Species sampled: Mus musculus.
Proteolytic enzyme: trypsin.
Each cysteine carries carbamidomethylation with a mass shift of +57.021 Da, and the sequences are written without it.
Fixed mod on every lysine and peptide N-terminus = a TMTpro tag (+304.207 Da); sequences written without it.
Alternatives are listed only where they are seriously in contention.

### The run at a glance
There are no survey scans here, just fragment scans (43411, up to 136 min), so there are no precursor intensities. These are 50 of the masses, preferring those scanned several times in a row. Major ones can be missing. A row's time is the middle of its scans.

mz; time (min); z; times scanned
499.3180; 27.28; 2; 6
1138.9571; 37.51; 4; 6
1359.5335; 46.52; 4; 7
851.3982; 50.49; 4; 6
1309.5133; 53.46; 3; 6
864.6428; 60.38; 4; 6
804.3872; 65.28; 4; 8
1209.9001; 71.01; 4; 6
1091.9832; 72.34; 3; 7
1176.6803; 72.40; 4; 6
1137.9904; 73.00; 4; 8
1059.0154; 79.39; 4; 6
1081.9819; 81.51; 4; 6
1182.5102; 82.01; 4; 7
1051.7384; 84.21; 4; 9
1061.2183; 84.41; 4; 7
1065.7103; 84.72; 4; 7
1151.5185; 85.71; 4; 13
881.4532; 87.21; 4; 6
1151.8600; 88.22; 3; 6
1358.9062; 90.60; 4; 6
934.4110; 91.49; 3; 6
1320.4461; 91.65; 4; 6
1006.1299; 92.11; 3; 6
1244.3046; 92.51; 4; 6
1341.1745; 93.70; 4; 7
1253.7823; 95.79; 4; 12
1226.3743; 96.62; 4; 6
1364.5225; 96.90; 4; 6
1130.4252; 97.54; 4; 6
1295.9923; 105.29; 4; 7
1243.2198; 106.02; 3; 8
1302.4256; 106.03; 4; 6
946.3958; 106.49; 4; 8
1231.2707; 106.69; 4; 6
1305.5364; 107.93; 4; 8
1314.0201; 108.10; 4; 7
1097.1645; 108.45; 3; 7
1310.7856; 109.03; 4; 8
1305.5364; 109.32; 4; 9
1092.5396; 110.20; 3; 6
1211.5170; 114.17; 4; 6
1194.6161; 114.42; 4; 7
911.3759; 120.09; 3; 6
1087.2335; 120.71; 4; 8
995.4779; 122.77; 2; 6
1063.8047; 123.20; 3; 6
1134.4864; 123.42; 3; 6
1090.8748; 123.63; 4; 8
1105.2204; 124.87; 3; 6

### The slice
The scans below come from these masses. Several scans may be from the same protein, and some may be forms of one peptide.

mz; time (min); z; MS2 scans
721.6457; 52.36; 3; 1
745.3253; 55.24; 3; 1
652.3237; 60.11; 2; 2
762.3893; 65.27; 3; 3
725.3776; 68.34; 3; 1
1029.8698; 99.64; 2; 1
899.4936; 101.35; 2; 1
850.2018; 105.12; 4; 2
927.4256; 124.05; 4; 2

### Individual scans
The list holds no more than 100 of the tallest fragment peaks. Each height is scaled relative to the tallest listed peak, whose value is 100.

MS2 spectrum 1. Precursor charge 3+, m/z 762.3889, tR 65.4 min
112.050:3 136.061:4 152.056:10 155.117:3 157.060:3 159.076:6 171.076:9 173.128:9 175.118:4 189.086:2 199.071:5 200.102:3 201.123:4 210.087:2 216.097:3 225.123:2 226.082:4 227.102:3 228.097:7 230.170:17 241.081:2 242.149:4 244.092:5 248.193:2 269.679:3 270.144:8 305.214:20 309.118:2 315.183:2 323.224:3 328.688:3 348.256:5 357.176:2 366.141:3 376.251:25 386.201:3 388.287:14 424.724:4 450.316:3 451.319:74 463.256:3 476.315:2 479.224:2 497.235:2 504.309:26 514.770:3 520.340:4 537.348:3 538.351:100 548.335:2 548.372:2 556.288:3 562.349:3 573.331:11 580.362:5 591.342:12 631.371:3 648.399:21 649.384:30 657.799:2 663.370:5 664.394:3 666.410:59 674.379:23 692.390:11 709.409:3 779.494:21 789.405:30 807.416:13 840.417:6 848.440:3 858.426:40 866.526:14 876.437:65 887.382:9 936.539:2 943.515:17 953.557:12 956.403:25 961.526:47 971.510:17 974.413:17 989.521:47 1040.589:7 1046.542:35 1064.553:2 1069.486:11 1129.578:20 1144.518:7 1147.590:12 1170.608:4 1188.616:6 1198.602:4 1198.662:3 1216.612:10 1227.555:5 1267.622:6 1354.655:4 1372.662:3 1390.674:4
Suggested sequence: AQSTDS[+79.9663]LGTSSSLQSK (prob. 75%) or AQST[+79.9663]DSLGTSSSLQSK (prob. 20%)
Protein: Rab GTPase-binding effector protein 1 (Rabep1, O35551)
Ions assigned, assuming the first: internal-GT = 159.08; internal-ST-H2O = 171.08; internal-SL-CO = 173.13; internal-ST = 189.09; internal-SL = 201.12; internal-QS = 216.10; internal-LQ = 242.15; y2^2 = 269.68; whole tag = 305.21; a1 = 348.26; b1 = 376.25; y1 = 451.32; a2 = 476.32; b2 = 504.31; y2-H2O = 520.34; y2 = 538.35; b3-H2O = 573.33; b3 = 591.34; y3-H2O = 648.40; y3-NH3 = 649.38; a4 = 664.39; y3 = 666.41; b4-H2O = 674.38; b4 = 692.39; y4 = 779.49; b5-H2O = 789.41; b5 = 807.42; y5 = 866.53; b6-H3PO4 = 876.44; y6-NH3 = 936.54; y6 = 953.56; b6-H2O = 956.40; b6 = 974.41; b7-H3PO4 = 989.52; y7 = 1040.59; b8-H3PO4 = 1046.54; b7-H2O = 1069.49; b8 = 1144.52; b9-H3PO4 = 1147.59; y9 = 1198.66; b9-H2O = 1227.56

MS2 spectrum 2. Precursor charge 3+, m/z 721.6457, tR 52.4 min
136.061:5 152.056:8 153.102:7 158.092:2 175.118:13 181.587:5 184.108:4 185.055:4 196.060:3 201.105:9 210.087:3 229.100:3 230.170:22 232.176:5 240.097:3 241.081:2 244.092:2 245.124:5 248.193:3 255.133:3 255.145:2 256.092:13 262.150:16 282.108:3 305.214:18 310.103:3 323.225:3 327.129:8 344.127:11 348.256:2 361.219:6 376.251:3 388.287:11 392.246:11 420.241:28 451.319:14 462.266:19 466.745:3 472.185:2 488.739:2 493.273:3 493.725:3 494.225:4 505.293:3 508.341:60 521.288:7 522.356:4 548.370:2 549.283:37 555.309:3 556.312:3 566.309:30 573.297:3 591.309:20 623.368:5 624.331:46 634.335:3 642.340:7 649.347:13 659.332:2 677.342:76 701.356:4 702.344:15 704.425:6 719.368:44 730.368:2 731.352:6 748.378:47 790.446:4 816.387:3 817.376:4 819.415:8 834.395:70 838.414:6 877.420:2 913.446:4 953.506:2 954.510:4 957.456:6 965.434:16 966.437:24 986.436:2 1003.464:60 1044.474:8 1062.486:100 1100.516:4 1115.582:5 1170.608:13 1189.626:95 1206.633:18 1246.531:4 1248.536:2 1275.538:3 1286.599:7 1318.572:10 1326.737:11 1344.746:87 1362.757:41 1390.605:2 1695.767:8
Suggested sequence: DEQAAS[+79.9663]DPMDQETVSR (prob. 99%)
Protein: Protein MON2 homolog (Mon2, Q80TL7)
Ions assigned: y1-NH3 = 158.09; y1 = 175.12; internal-PM-CO = 201.11; internal-PM = 229.10; internal-DQ = 244.09; y2-NH3 = 245.12; y2 = 262.15; whole tag = 305.21; internal-DPM = 344.13; y3 = 361.22; a1 = 392.25; b1 = 420.24; y4 = 462.27; internal-PMDQ = 472.19; a2 = 521.29; b2 = 549.28; y5-H2O = 573.30; y5 = 591.31; a3 = 649.35; b3-H2O = 659.33; b3 = 677.34; y6-H2O = 701.36; y6-NH3 = 702.34; y6 = 719.37; b4-H2O = 730.37; b4-NH3 = 731.35; b4 = 748.38; y7-H2O = 816.39; b5 = 819.42; y7 = 834.40; y8 = 965.43; b7-H3PO4 = 1003.46; y9-H2O = 1044.47; y9 = 1062.49; b8-H3PO4 = 1100.52; y11-H3PO4 = 1246.53

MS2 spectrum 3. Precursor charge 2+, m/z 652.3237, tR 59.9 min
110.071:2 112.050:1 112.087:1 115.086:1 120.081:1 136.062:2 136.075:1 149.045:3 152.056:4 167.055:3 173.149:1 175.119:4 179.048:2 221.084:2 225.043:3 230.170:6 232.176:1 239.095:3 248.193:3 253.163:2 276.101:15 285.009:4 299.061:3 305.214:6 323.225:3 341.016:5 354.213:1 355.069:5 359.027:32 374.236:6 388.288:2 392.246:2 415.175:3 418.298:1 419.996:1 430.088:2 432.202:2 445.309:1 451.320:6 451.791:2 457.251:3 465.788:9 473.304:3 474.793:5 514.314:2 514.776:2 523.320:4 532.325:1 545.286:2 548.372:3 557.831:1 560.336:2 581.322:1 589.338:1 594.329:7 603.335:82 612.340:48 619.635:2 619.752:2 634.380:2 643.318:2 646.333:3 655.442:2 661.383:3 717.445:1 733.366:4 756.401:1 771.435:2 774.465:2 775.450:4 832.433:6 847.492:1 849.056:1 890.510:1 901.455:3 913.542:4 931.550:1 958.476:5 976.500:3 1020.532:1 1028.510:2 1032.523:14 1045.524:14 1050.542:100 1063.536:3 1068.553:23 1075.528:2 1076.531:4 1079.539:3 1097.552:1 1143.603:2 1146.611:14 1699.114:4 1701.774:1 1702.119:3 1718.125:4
Suggested sequence: S[+79.9663]VSTLRPC (prob. 99%)
Protein: Protein MON2 homolog (Mon2, Q80TL7)
Ions assigned: immonium R-NH3 = 112.09; y1 = 179.05; y2 = 276.10; whole tag = 305.21; y3-NH3 = 415.18; y3 = 432.20; b6-H3PO4^2 = 465.79; b2-H3PO4 = 473.30; b7-H3PO4^2 = 514.31; b6^2 = 514.78; y4 = 545.29; b3-H3PO4 = 560.34; p-H3PO4^2 = 603.34; p-H2O^2 = 643.32; y5 = 646.33; b4-H3PO4 = 661.38; y6 = 733.37; b5-H3PO4 = 774.47; y7 = 832.43

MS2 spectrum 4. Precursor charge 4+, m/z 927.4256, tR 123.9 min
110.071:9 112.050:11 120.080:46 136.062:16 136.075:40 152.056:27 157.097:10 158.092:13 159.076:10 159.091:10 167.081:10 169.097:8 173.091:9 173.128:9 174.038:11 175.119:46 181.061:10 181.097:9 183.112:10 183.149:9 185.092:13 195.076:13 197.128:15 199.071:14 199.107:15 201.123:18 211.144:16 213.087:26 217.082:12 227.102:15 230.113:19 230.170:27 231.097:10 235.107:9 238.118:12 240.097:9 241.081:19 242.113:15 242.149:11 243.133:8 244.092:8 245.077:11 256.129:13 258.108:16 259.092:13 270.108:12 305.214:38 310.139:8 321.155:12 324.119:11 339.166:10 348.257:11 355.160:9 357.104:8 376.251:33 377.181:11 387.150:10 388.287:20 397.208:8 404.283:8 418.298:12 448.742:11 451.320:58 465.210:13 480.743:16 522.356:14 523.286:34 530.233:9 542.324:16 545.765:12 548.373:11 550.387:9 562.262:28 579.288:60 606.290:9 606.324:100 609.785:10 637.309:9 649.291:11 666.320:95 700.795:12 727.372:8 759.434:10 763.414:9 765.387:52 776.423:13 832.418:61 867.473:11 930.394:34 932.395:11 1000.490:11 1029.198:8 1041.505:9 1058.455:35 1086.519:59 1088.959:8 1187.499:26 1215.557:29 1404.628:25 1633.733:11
Suggested sequence: AM[+15.9949]T[+79.9663]PEQEETASLLSSVTQGMESAYVSPSGYR (prob. 90%)
Protein: Rab GTPase-binding effector protein 1 (Rabep1, O35551)
Ions assigned: immonium Y = 136.08; internal-SP-CO = 157.10; y1-NH3 = 158.09; internal-AS = 159.08; internal-SP-H2O = 167.08; internal-TA = 173.09; internal-SL-CO = 173.13; y1 = 175.12; internal-SL-H2O = 183.11; internal-SP = 185.09; internal-ES-H2O = 199.07; internal-PE-CO = 199.11; internal-SL = 201.12; internal-ET-H2O = 213.09; internal-ES = 217.08; internal-PE = 227.10; internal-TQ = 230.11; internal-ET = 231.10; internal-AY = 235.11; internal-EQ-H2O = 240.10; internal-EE-H2O = 241.08; internal-PSG = 242.11; internal-EQ = 258.11; internal-EE = 259.09; whole tag = 305.21; y2-NH3 = 321.16; a1 = 348.26; internal-PEQ = 355.16; b1 = 376.25; internal-EQE = 387.15; y4-NH3 = 465.21; b2 = 523.29; y5-NH3 = 562.26; y5 = 579.29; b3-H3PO4 = 606.32; y6-NH3 = 649.29; y6 = 666.32; y7 = 765.39; b5-H3PO4 = 832.42; b5 = 930.39; b6 = 1058.46; y10 = 1086.52; b7 = 1187.50; y11 = 1215.56

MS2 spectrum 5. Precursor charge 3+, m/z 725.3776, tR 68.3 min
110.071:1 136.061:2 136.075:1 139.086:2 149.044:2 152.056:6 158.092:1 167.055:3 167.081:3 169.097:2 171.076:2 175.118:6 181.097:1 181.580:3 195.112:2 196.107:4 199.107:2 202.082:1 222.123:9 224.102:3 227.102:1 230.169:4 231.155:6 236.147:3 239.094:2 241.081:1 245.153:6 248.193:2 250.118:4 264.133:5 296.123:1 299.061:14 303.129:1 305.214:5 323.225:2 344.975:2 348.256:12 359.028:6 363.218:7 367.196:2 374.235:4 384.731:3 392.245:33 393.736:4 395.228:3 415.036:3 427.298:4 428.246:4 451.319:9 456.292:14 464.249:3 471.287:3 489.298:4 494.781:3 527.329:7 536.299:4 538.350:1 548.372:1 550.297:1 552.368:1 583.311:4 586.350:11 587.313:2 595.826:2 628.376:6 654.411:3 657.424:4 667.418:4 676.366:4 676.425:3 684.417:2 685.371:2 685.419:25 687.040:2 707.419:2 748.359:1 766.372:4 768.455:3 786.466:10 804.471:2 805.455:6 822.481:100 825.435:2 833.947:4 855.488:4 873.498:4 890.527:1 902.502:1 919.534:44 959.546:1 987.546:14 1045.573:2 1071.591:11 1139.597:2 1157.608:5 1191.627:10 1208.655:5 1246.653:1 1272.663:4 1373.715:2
Suggested sequence: SPPVTSNTS[+79.9663]PPPTAPLAR (prob. 98%)
Protein: F-BAR domain only protein 2 (Fcho2, Q3UQN2)
Ions assigned: y1-NH3 = 158.09; internal-AP = 169.10; y1 = 175.12; internal-PT-H2O = 181.10; internal-PP = 195.11; internal-PT = 199.11; internal-SN = 202.08; internal-TSN = 303.13; whole tag = 305.21; y7^2 = 363.22; internal-PPTA = 367.20; b1 = 392.25; internal-PPVT = 395.23; y4 = 456.29; internal-PPPTA = 464.25; b2-H2O = 471.29; b2 = 489.30; y10-H3PO4^2 = 494.78; y5 = 527.33; b3 = 586.35; y6 = 628.38; a4 = 657.42; b4 = 685.42; y7-H2O = 707.42; b5-H2O = 768.46; b5 = 786.47; y8-H2O = 804.47; y8-NH3 = 805.46; y8 = 822.48; b6-H2O = 855.49; b6 = 873.50; y9-NH3 = 902.50; y9 = 919.53; a7 = 959.55; b7 = 987.55; b9-H3PO4 = 1157.61

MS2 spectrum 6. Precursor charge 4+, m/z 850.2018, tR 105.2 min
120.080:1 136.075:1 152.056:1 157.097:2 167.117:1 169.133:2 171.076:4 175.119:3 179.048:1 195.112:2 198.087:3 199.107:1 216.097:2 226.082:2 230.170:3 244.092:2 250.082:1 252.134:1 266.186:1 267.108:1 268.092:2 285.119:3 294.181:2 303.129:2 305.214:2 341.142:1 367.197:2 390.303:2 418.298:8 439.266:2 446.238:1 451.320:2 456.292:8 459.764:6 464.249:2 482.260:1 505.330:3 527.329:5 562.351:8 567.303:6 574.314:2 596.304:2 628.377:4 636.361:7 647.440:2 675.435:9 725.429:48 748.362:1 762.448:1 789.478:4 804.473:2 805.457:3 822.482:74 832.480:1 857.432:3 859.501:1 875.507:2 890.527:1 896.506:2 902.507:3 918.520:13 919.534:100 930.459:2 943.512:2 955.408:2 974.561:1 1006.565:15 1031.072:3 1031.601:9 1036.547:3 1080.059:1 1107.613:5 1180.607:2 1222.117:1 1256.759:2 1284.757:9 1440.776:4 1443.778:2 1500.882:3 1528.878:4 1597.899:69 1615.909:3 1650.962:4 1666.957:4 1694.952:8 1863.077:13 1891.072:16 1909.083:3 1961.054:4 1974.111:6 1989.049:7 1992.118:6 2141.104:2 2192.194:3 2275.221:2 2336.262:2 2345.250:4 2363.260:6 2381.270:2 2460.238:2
Compared with scan 5, this peptide measures about 1223.67 Da heavier. Shared peaks include that scan's y1, y4, y5, y6, y8 and y9.
Suggested sequence: LSGINEIPRPFS[+79.9663]PPVTSNTSPPPTAPLAR (prob. 90%)
Protein: F-BAR domain only protein 2 (Fcho2, Q3UQN2)
Ions assigned: immonium F = 120.08; internal-PP-CO = 167.12; y1 = 175.12; internal-PP = 195.11; internal-NT-H2O = 198.09; internal-PT = 199.11; internal-NT = 216.10; internal-NE-H2O = 226.08; internal-NE = 244.09; internal-TSN-H2O = 285.12; internal-PPV = 294.18; internal-TSN = 303.13; whole tag = 305.21; internal-PPTA = 367.20; a1 = 390.30; b1 = 418.30; y4-NH3 = 439.27; y4 = 456.29; internal-PPPTA = 464.25; internal-PPVTS = 482.26; b2 = 505.33; y5 = 527.33; b3 = 562.35; internal-PPVTSN = 596.30; y6 = 628.38; a4 = 647.44; b4 = 675.44; y7 = 725.43; b5 = 789.48; y8-H2O = 804.47; y8-NH3 = 805.46; y8 = 822.48; a6 = 890.53; b14-H3PO4^2 = 896.51; y9-NH3 = 902.51; b6 = 918.52; y9 = 919.53; y10 = 1006.57; b7 = 1031.60; b16-H2O^2 = 1036.55; b17-H2O^2 = 1080.06; y11 = 1107.61; a9 = 1256.76; b9 = 1284.76; a11 = 1500.88; b11 = 1528.88; b12-H3PO4 = 1597.90; b13-H3PO4 = 1694.95; b15-H3PO4 = 1891.07; a15 = 1961.05; b15 = 1989.05; b16-H3PO4 = 1992.12; b20-H3PO4 = 2381.27

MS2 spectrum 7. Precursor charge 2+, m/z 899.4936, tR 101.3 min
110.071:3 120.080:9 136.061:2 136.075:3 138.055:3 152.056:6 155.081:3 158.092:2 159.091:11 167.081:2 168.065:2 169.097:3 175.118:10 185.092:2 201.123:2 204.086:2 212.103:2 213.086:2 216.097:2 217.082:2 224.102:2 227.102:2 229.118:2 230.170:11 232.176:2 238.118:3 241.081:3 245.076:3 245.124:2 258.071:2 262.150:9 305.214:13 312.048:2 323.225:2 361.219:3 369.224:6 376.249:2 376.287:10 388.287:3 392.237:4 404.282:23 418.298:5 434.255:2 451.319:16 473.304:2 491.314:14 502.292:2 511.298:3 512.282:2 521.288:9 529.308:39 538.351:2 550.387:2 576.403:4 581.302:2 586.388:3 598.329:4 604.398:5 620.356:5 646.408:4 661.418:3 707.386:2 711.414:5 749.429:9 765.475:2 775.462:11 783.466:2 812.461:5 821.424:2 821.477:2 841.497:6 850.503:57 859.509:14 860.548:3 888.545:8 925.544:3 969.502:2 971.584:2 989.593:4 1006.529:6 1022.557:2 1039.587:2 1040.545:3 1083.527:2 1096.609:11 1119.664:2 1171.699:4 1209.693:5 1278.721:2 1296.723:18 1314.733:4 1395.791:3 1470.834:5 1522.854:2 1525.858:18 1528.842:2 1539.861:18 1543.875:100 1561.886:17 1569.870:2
Suggested sequence: VSIGNITLS[+79.9663]PAVSR (prob. 99%)
Protein: F-BAR domain only protein 2 (Fcho2, Q3UQN2)
Ions assigned: y1-NH3 = 158.09; internal-PA = 169.10; y1 = 175.12; internal-SI = 201.12; y2-NH3 = 245.12; y2 = 262.15; whole tag = 305.21; y3 = 361.22; a1 = 376.29; b1 = 404.28; b2-H2O = 473.30; b2 = 491.31; y5-H2O = 511.30; y5-NH3 = 512.28; y5 = 529.31; a3 = 576.40; b3-H2O = 586.39; y6-H3PO4 = 598.33; b3 = 604.40; b4 = 661.42; y7-H3PO4 = 711.41; b5 = 775.46; y8-H3PO4 = 812.46; p-H3PO4^2 = 850.50; a6 = 860.55; b6 = 888.55; y9-H3PO4 = 925.54; b7-H2O = 971.58; b7 = 989.59; y10-H3PO4 = 1039.59; y11-H3PO4 = 1096.61; b9-H3PO4 = 1171.70; y12-H3PO4 = 1209.69; y13-H3PO4 = 1296.72

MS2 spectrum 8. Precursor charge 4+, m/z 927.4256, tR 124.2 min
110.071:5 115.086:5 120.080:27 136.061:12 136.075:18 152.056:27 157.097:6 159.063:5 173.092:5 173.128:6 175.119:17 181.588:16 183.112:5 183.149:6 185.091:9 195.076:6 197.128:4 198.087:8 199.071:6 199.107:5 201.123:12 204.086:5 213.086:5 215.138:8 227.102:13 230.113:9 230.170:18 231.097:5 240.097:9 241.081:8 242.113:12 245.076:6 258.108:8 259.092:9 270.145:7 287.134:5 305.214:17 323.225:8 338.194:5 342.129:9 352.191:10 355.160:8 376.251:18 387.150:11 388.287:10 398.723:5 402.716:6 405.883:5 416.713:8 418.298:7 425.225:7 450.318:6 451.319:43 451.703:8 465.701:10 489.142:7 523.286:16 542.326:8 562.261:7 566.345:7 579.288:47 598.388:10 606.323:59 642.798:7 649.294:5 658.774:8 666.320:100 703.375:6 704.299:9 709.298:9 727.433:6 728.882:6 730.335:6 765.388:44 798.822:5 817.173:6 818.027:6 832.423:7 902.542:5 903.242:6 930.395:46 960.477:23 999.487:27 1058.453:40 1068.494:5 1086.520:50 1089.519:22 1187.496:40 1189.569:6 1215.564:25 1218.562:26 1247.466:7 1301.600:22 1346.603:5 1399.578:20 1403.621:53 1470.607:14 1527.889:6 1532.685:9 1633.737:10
Same precursor as scan 4 and at about the same time. Shared peaks include scan 4's b6, b7, y1, y5, y6, y7, y10 and y11.
Suggested sequence: AM[+15.9949]T[+79.9663]PEQEETASLLSSVTQGMESAYVSPSGYR (prob. 99%)
Protein: Rab GTPase-binding effector protein 1 (Rabep1, O35551)
Ions assigned: immonium Y = 136.08; internal-SP-CO = 157.10; internal-TA = 173.09; internal-SL-CO = 173.13; y1 = 175.12; internal-SL-H2O = 183.11; internal-SP = 185.09; internal-PE-CO = 199.11; internal-SL = 201.12; internal-ET-H2O = 213.09; internal-PE = 227.10; internal-TQ = 230.11; internal-ET = 231.10; internal-EQ-H2O = 240.10; internal-EE-H2O = 241.08; internal-PSG = 242.11; internal-EQ = 258.11; internal-EE = 259.09; internal-TQG = 287.13; whole tag = 305.21; internal-PEQ = 355.16; b1 = 376.25; internal-EQE = 387.15; b2 = 523.29; y5-NH3 = 562.26; y5 = 579.29; b3-H3PO4 = 606.32; y6-NH3 = 649.29; y6 = 666.32; b4-H3PO4 = 703.38; b3 = 704.30; y7 = 765.39; b5-H3PO4 = 832.42; b5 = 930.40; b6-H3PO4 = 960.48; y9 = 999.49; b6 = 1058.45; y10 = 1086.52; b7-H3PO4 = 1089.52; b7 = 1187.50; y11 = 1215.56; b8-H3PO4 = 1218.56; y12 = 1346.60; b9-H2O = 1399.58; y13 = 1403.62; b10-H2O = 1470.61

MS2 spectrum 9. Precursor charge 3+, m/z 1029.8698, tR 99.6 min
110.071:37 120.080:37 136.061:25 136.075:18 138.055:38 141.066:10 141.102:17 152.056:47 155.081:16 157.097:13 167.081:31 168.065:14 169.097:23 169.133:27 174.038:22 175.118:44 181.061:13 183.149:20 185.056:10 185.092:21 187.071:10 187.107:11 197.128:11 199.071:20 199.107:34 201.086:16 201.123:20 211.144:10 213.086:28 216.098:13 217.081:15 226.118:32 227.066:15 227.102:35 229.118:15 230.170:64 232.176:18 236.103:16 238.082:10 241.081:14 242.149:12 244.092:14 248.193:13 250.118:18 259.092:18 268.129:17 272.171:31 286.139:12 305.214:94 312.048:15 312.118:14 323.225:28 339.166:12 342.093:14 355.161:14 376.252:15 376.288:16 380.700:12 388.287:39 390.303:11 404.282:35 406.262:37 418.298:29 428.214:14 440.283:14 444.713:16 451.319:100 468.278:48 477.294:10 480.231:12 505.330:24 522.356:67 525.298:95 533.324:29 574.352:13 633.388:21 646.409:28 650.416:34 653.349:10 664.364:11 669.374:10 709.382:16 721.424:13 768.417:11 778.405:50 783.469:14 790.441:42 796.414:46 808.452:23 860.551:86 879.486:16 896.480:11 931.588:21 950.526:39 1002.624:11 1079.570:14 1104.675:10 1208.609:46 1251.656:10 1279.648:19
Suggested sequence: TVS[+79.9663]FSAAEEAPVPEPSTAAPLQAK with an M+1 precursor (prob. 65%) or TVSFS[+79.9663]AAEEAPVPEPSTAAPLQAK with an M+1 precursor (prob. 30%)
Protein: Histone-lysine N-methyltransferase SETD1A (Setd1a, E9PYH6)
Ions assigned, assuming the first: immonium F = 120.08; internal-PST-H2O = 268.13; internal-PST = 286.14; whole tag = 305.21; b1 = 406.26; internal-PSTAA = 428.21; y1 = 451.32; b2 = 505.33; y2 = 522.36; b3-H3PO4 = 574.35; y3-NH3 = 633.39; y3 = 650.42; b4-H3PO4 = 721.42; b5-H3PO4 = 808.45; y5 = 860.55; b6-H3PO4 = 879.49; y6 = 931.59; b7-H3PO4 = 950.53; y7 = 1002.62; b8-H3PO4 = 1079.57; b9-H3PO4 = 1208.61; b10-H3PO4 = 1279.65

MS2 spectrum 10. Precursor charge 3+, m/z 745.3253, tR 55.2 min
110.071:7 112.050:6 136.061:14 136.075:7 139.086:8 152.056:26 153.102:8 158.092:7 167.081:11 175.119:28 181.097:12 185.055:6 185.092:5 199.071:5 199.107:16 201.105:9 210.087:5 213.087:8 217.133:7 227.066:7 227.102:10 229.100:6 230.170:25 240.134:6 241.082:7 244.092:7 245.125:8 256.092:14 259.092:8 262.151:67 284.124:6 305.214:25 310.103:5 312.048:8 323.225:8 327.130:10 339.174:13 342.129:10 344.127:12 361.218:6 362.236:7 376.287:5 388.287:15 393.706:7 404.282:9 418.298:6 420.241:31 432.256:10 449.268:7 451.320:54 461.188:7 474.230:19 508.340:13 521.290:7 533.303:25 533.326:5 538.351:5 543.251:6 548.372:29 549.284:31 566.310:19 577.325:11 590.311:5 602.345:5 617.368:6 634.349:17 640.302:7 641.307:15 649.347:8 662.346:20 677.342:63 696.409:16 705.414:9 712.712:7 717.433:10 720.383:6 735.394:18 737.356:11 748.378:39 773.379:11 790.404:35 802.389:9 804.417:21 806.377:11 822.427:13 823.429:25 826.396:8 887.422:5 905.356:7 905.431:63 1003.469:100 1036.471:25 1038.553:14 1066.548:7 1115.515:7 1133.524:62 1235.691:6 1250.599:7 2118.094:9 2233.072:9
Suggested sequence: DEQAAS[+79.9663]DPMDQETAVSR (prob. 99%)
Protein: a variant or close relative of Protein MON2 homolog (Mon2, Q80TL7)
Ions assigned: y1-NH3 = 158.09; y1 = 175.12; internal-DP-CO = 185.09; internal-PM-CO = 201.11; internal-DP = 213.09; internal-PM = 229.10; internal-DQ = 244.09; y2-NH3 = 245.13; y2 = 262.15; whole tag = 305.21; internal-DPM = 344.13; y3 = 361.22; b1 = 420.24; y4 = 432.26; a2 = 521.29; y5 = 533.30; b2 = 549.28; a3 = 649.35; y6 = 662.35; b3 = 677.34; a4 = 720.38; b4 = 748.38; y7-NH3 = 773.38; y7 = 790.40; b5-NH3 = 802.39; y8-H2O = 887.42; y8 = 905.43; b7-H3PO4 = 1003.47; y9 = 1036.47; y10-H2O = 1115.52; y10 = 1133.52

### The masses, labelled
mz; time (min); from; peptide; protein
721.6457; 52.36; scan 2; DEQAAS[+79.9663]DPMDQETVSR; Mon2
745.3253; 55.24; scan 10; DEQAAS[+79.9663]DPMDQETAVSR; a variant or close relative of Mon2
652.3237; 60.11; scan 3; S[+79.9663]VSTLRPC; Mon2
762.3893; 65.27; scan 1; AQSTDS[+79.9663]LGTSSSLQSK (site uncertain); Rabep1
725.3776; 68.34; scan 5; SPPVTSNTS[+79.9663]PPPTAPLAR; Fcho2
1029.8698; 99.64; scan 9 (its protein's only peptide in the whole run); TVS[+79.9663]FSAAEEAPVPEPSTAAPLQAK with an M+1 precursor (site uncertain); Setd1a (rests on one peptide)
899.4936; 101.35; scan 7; VSIGNITLS[+79.9663]PAVSR; Fcho2
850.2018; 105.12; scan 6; LSGINEIPRPFS[+79.9663]PPVTSNTSPPPTAPLAR; Fcho2
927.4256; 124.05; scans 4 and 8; AM[+15.9949]T[+79.9663]PEQEETASLLSSVTQGMESAYVSPSGYR; Rabep1

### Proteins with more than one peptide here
- Scans 1, 4 and 8: 2 peptides of Rab GTPase-binding effector protein 1 (Rabep1, O35551). These scans cover residues 405-420 and 478-508 of its 862 residues.
- Scans 2, 3 and 10: 3 peptides of Protein MON2 homolog (Mon2, Q80TL7) or of its close relatives.
- Scans 5, 6 and 7: 3 peptides of F-BAR domain only protein 2 (Fcho2, Q3UQN2). These scans cover residues 379-392 and 476-504 of its 809 residues.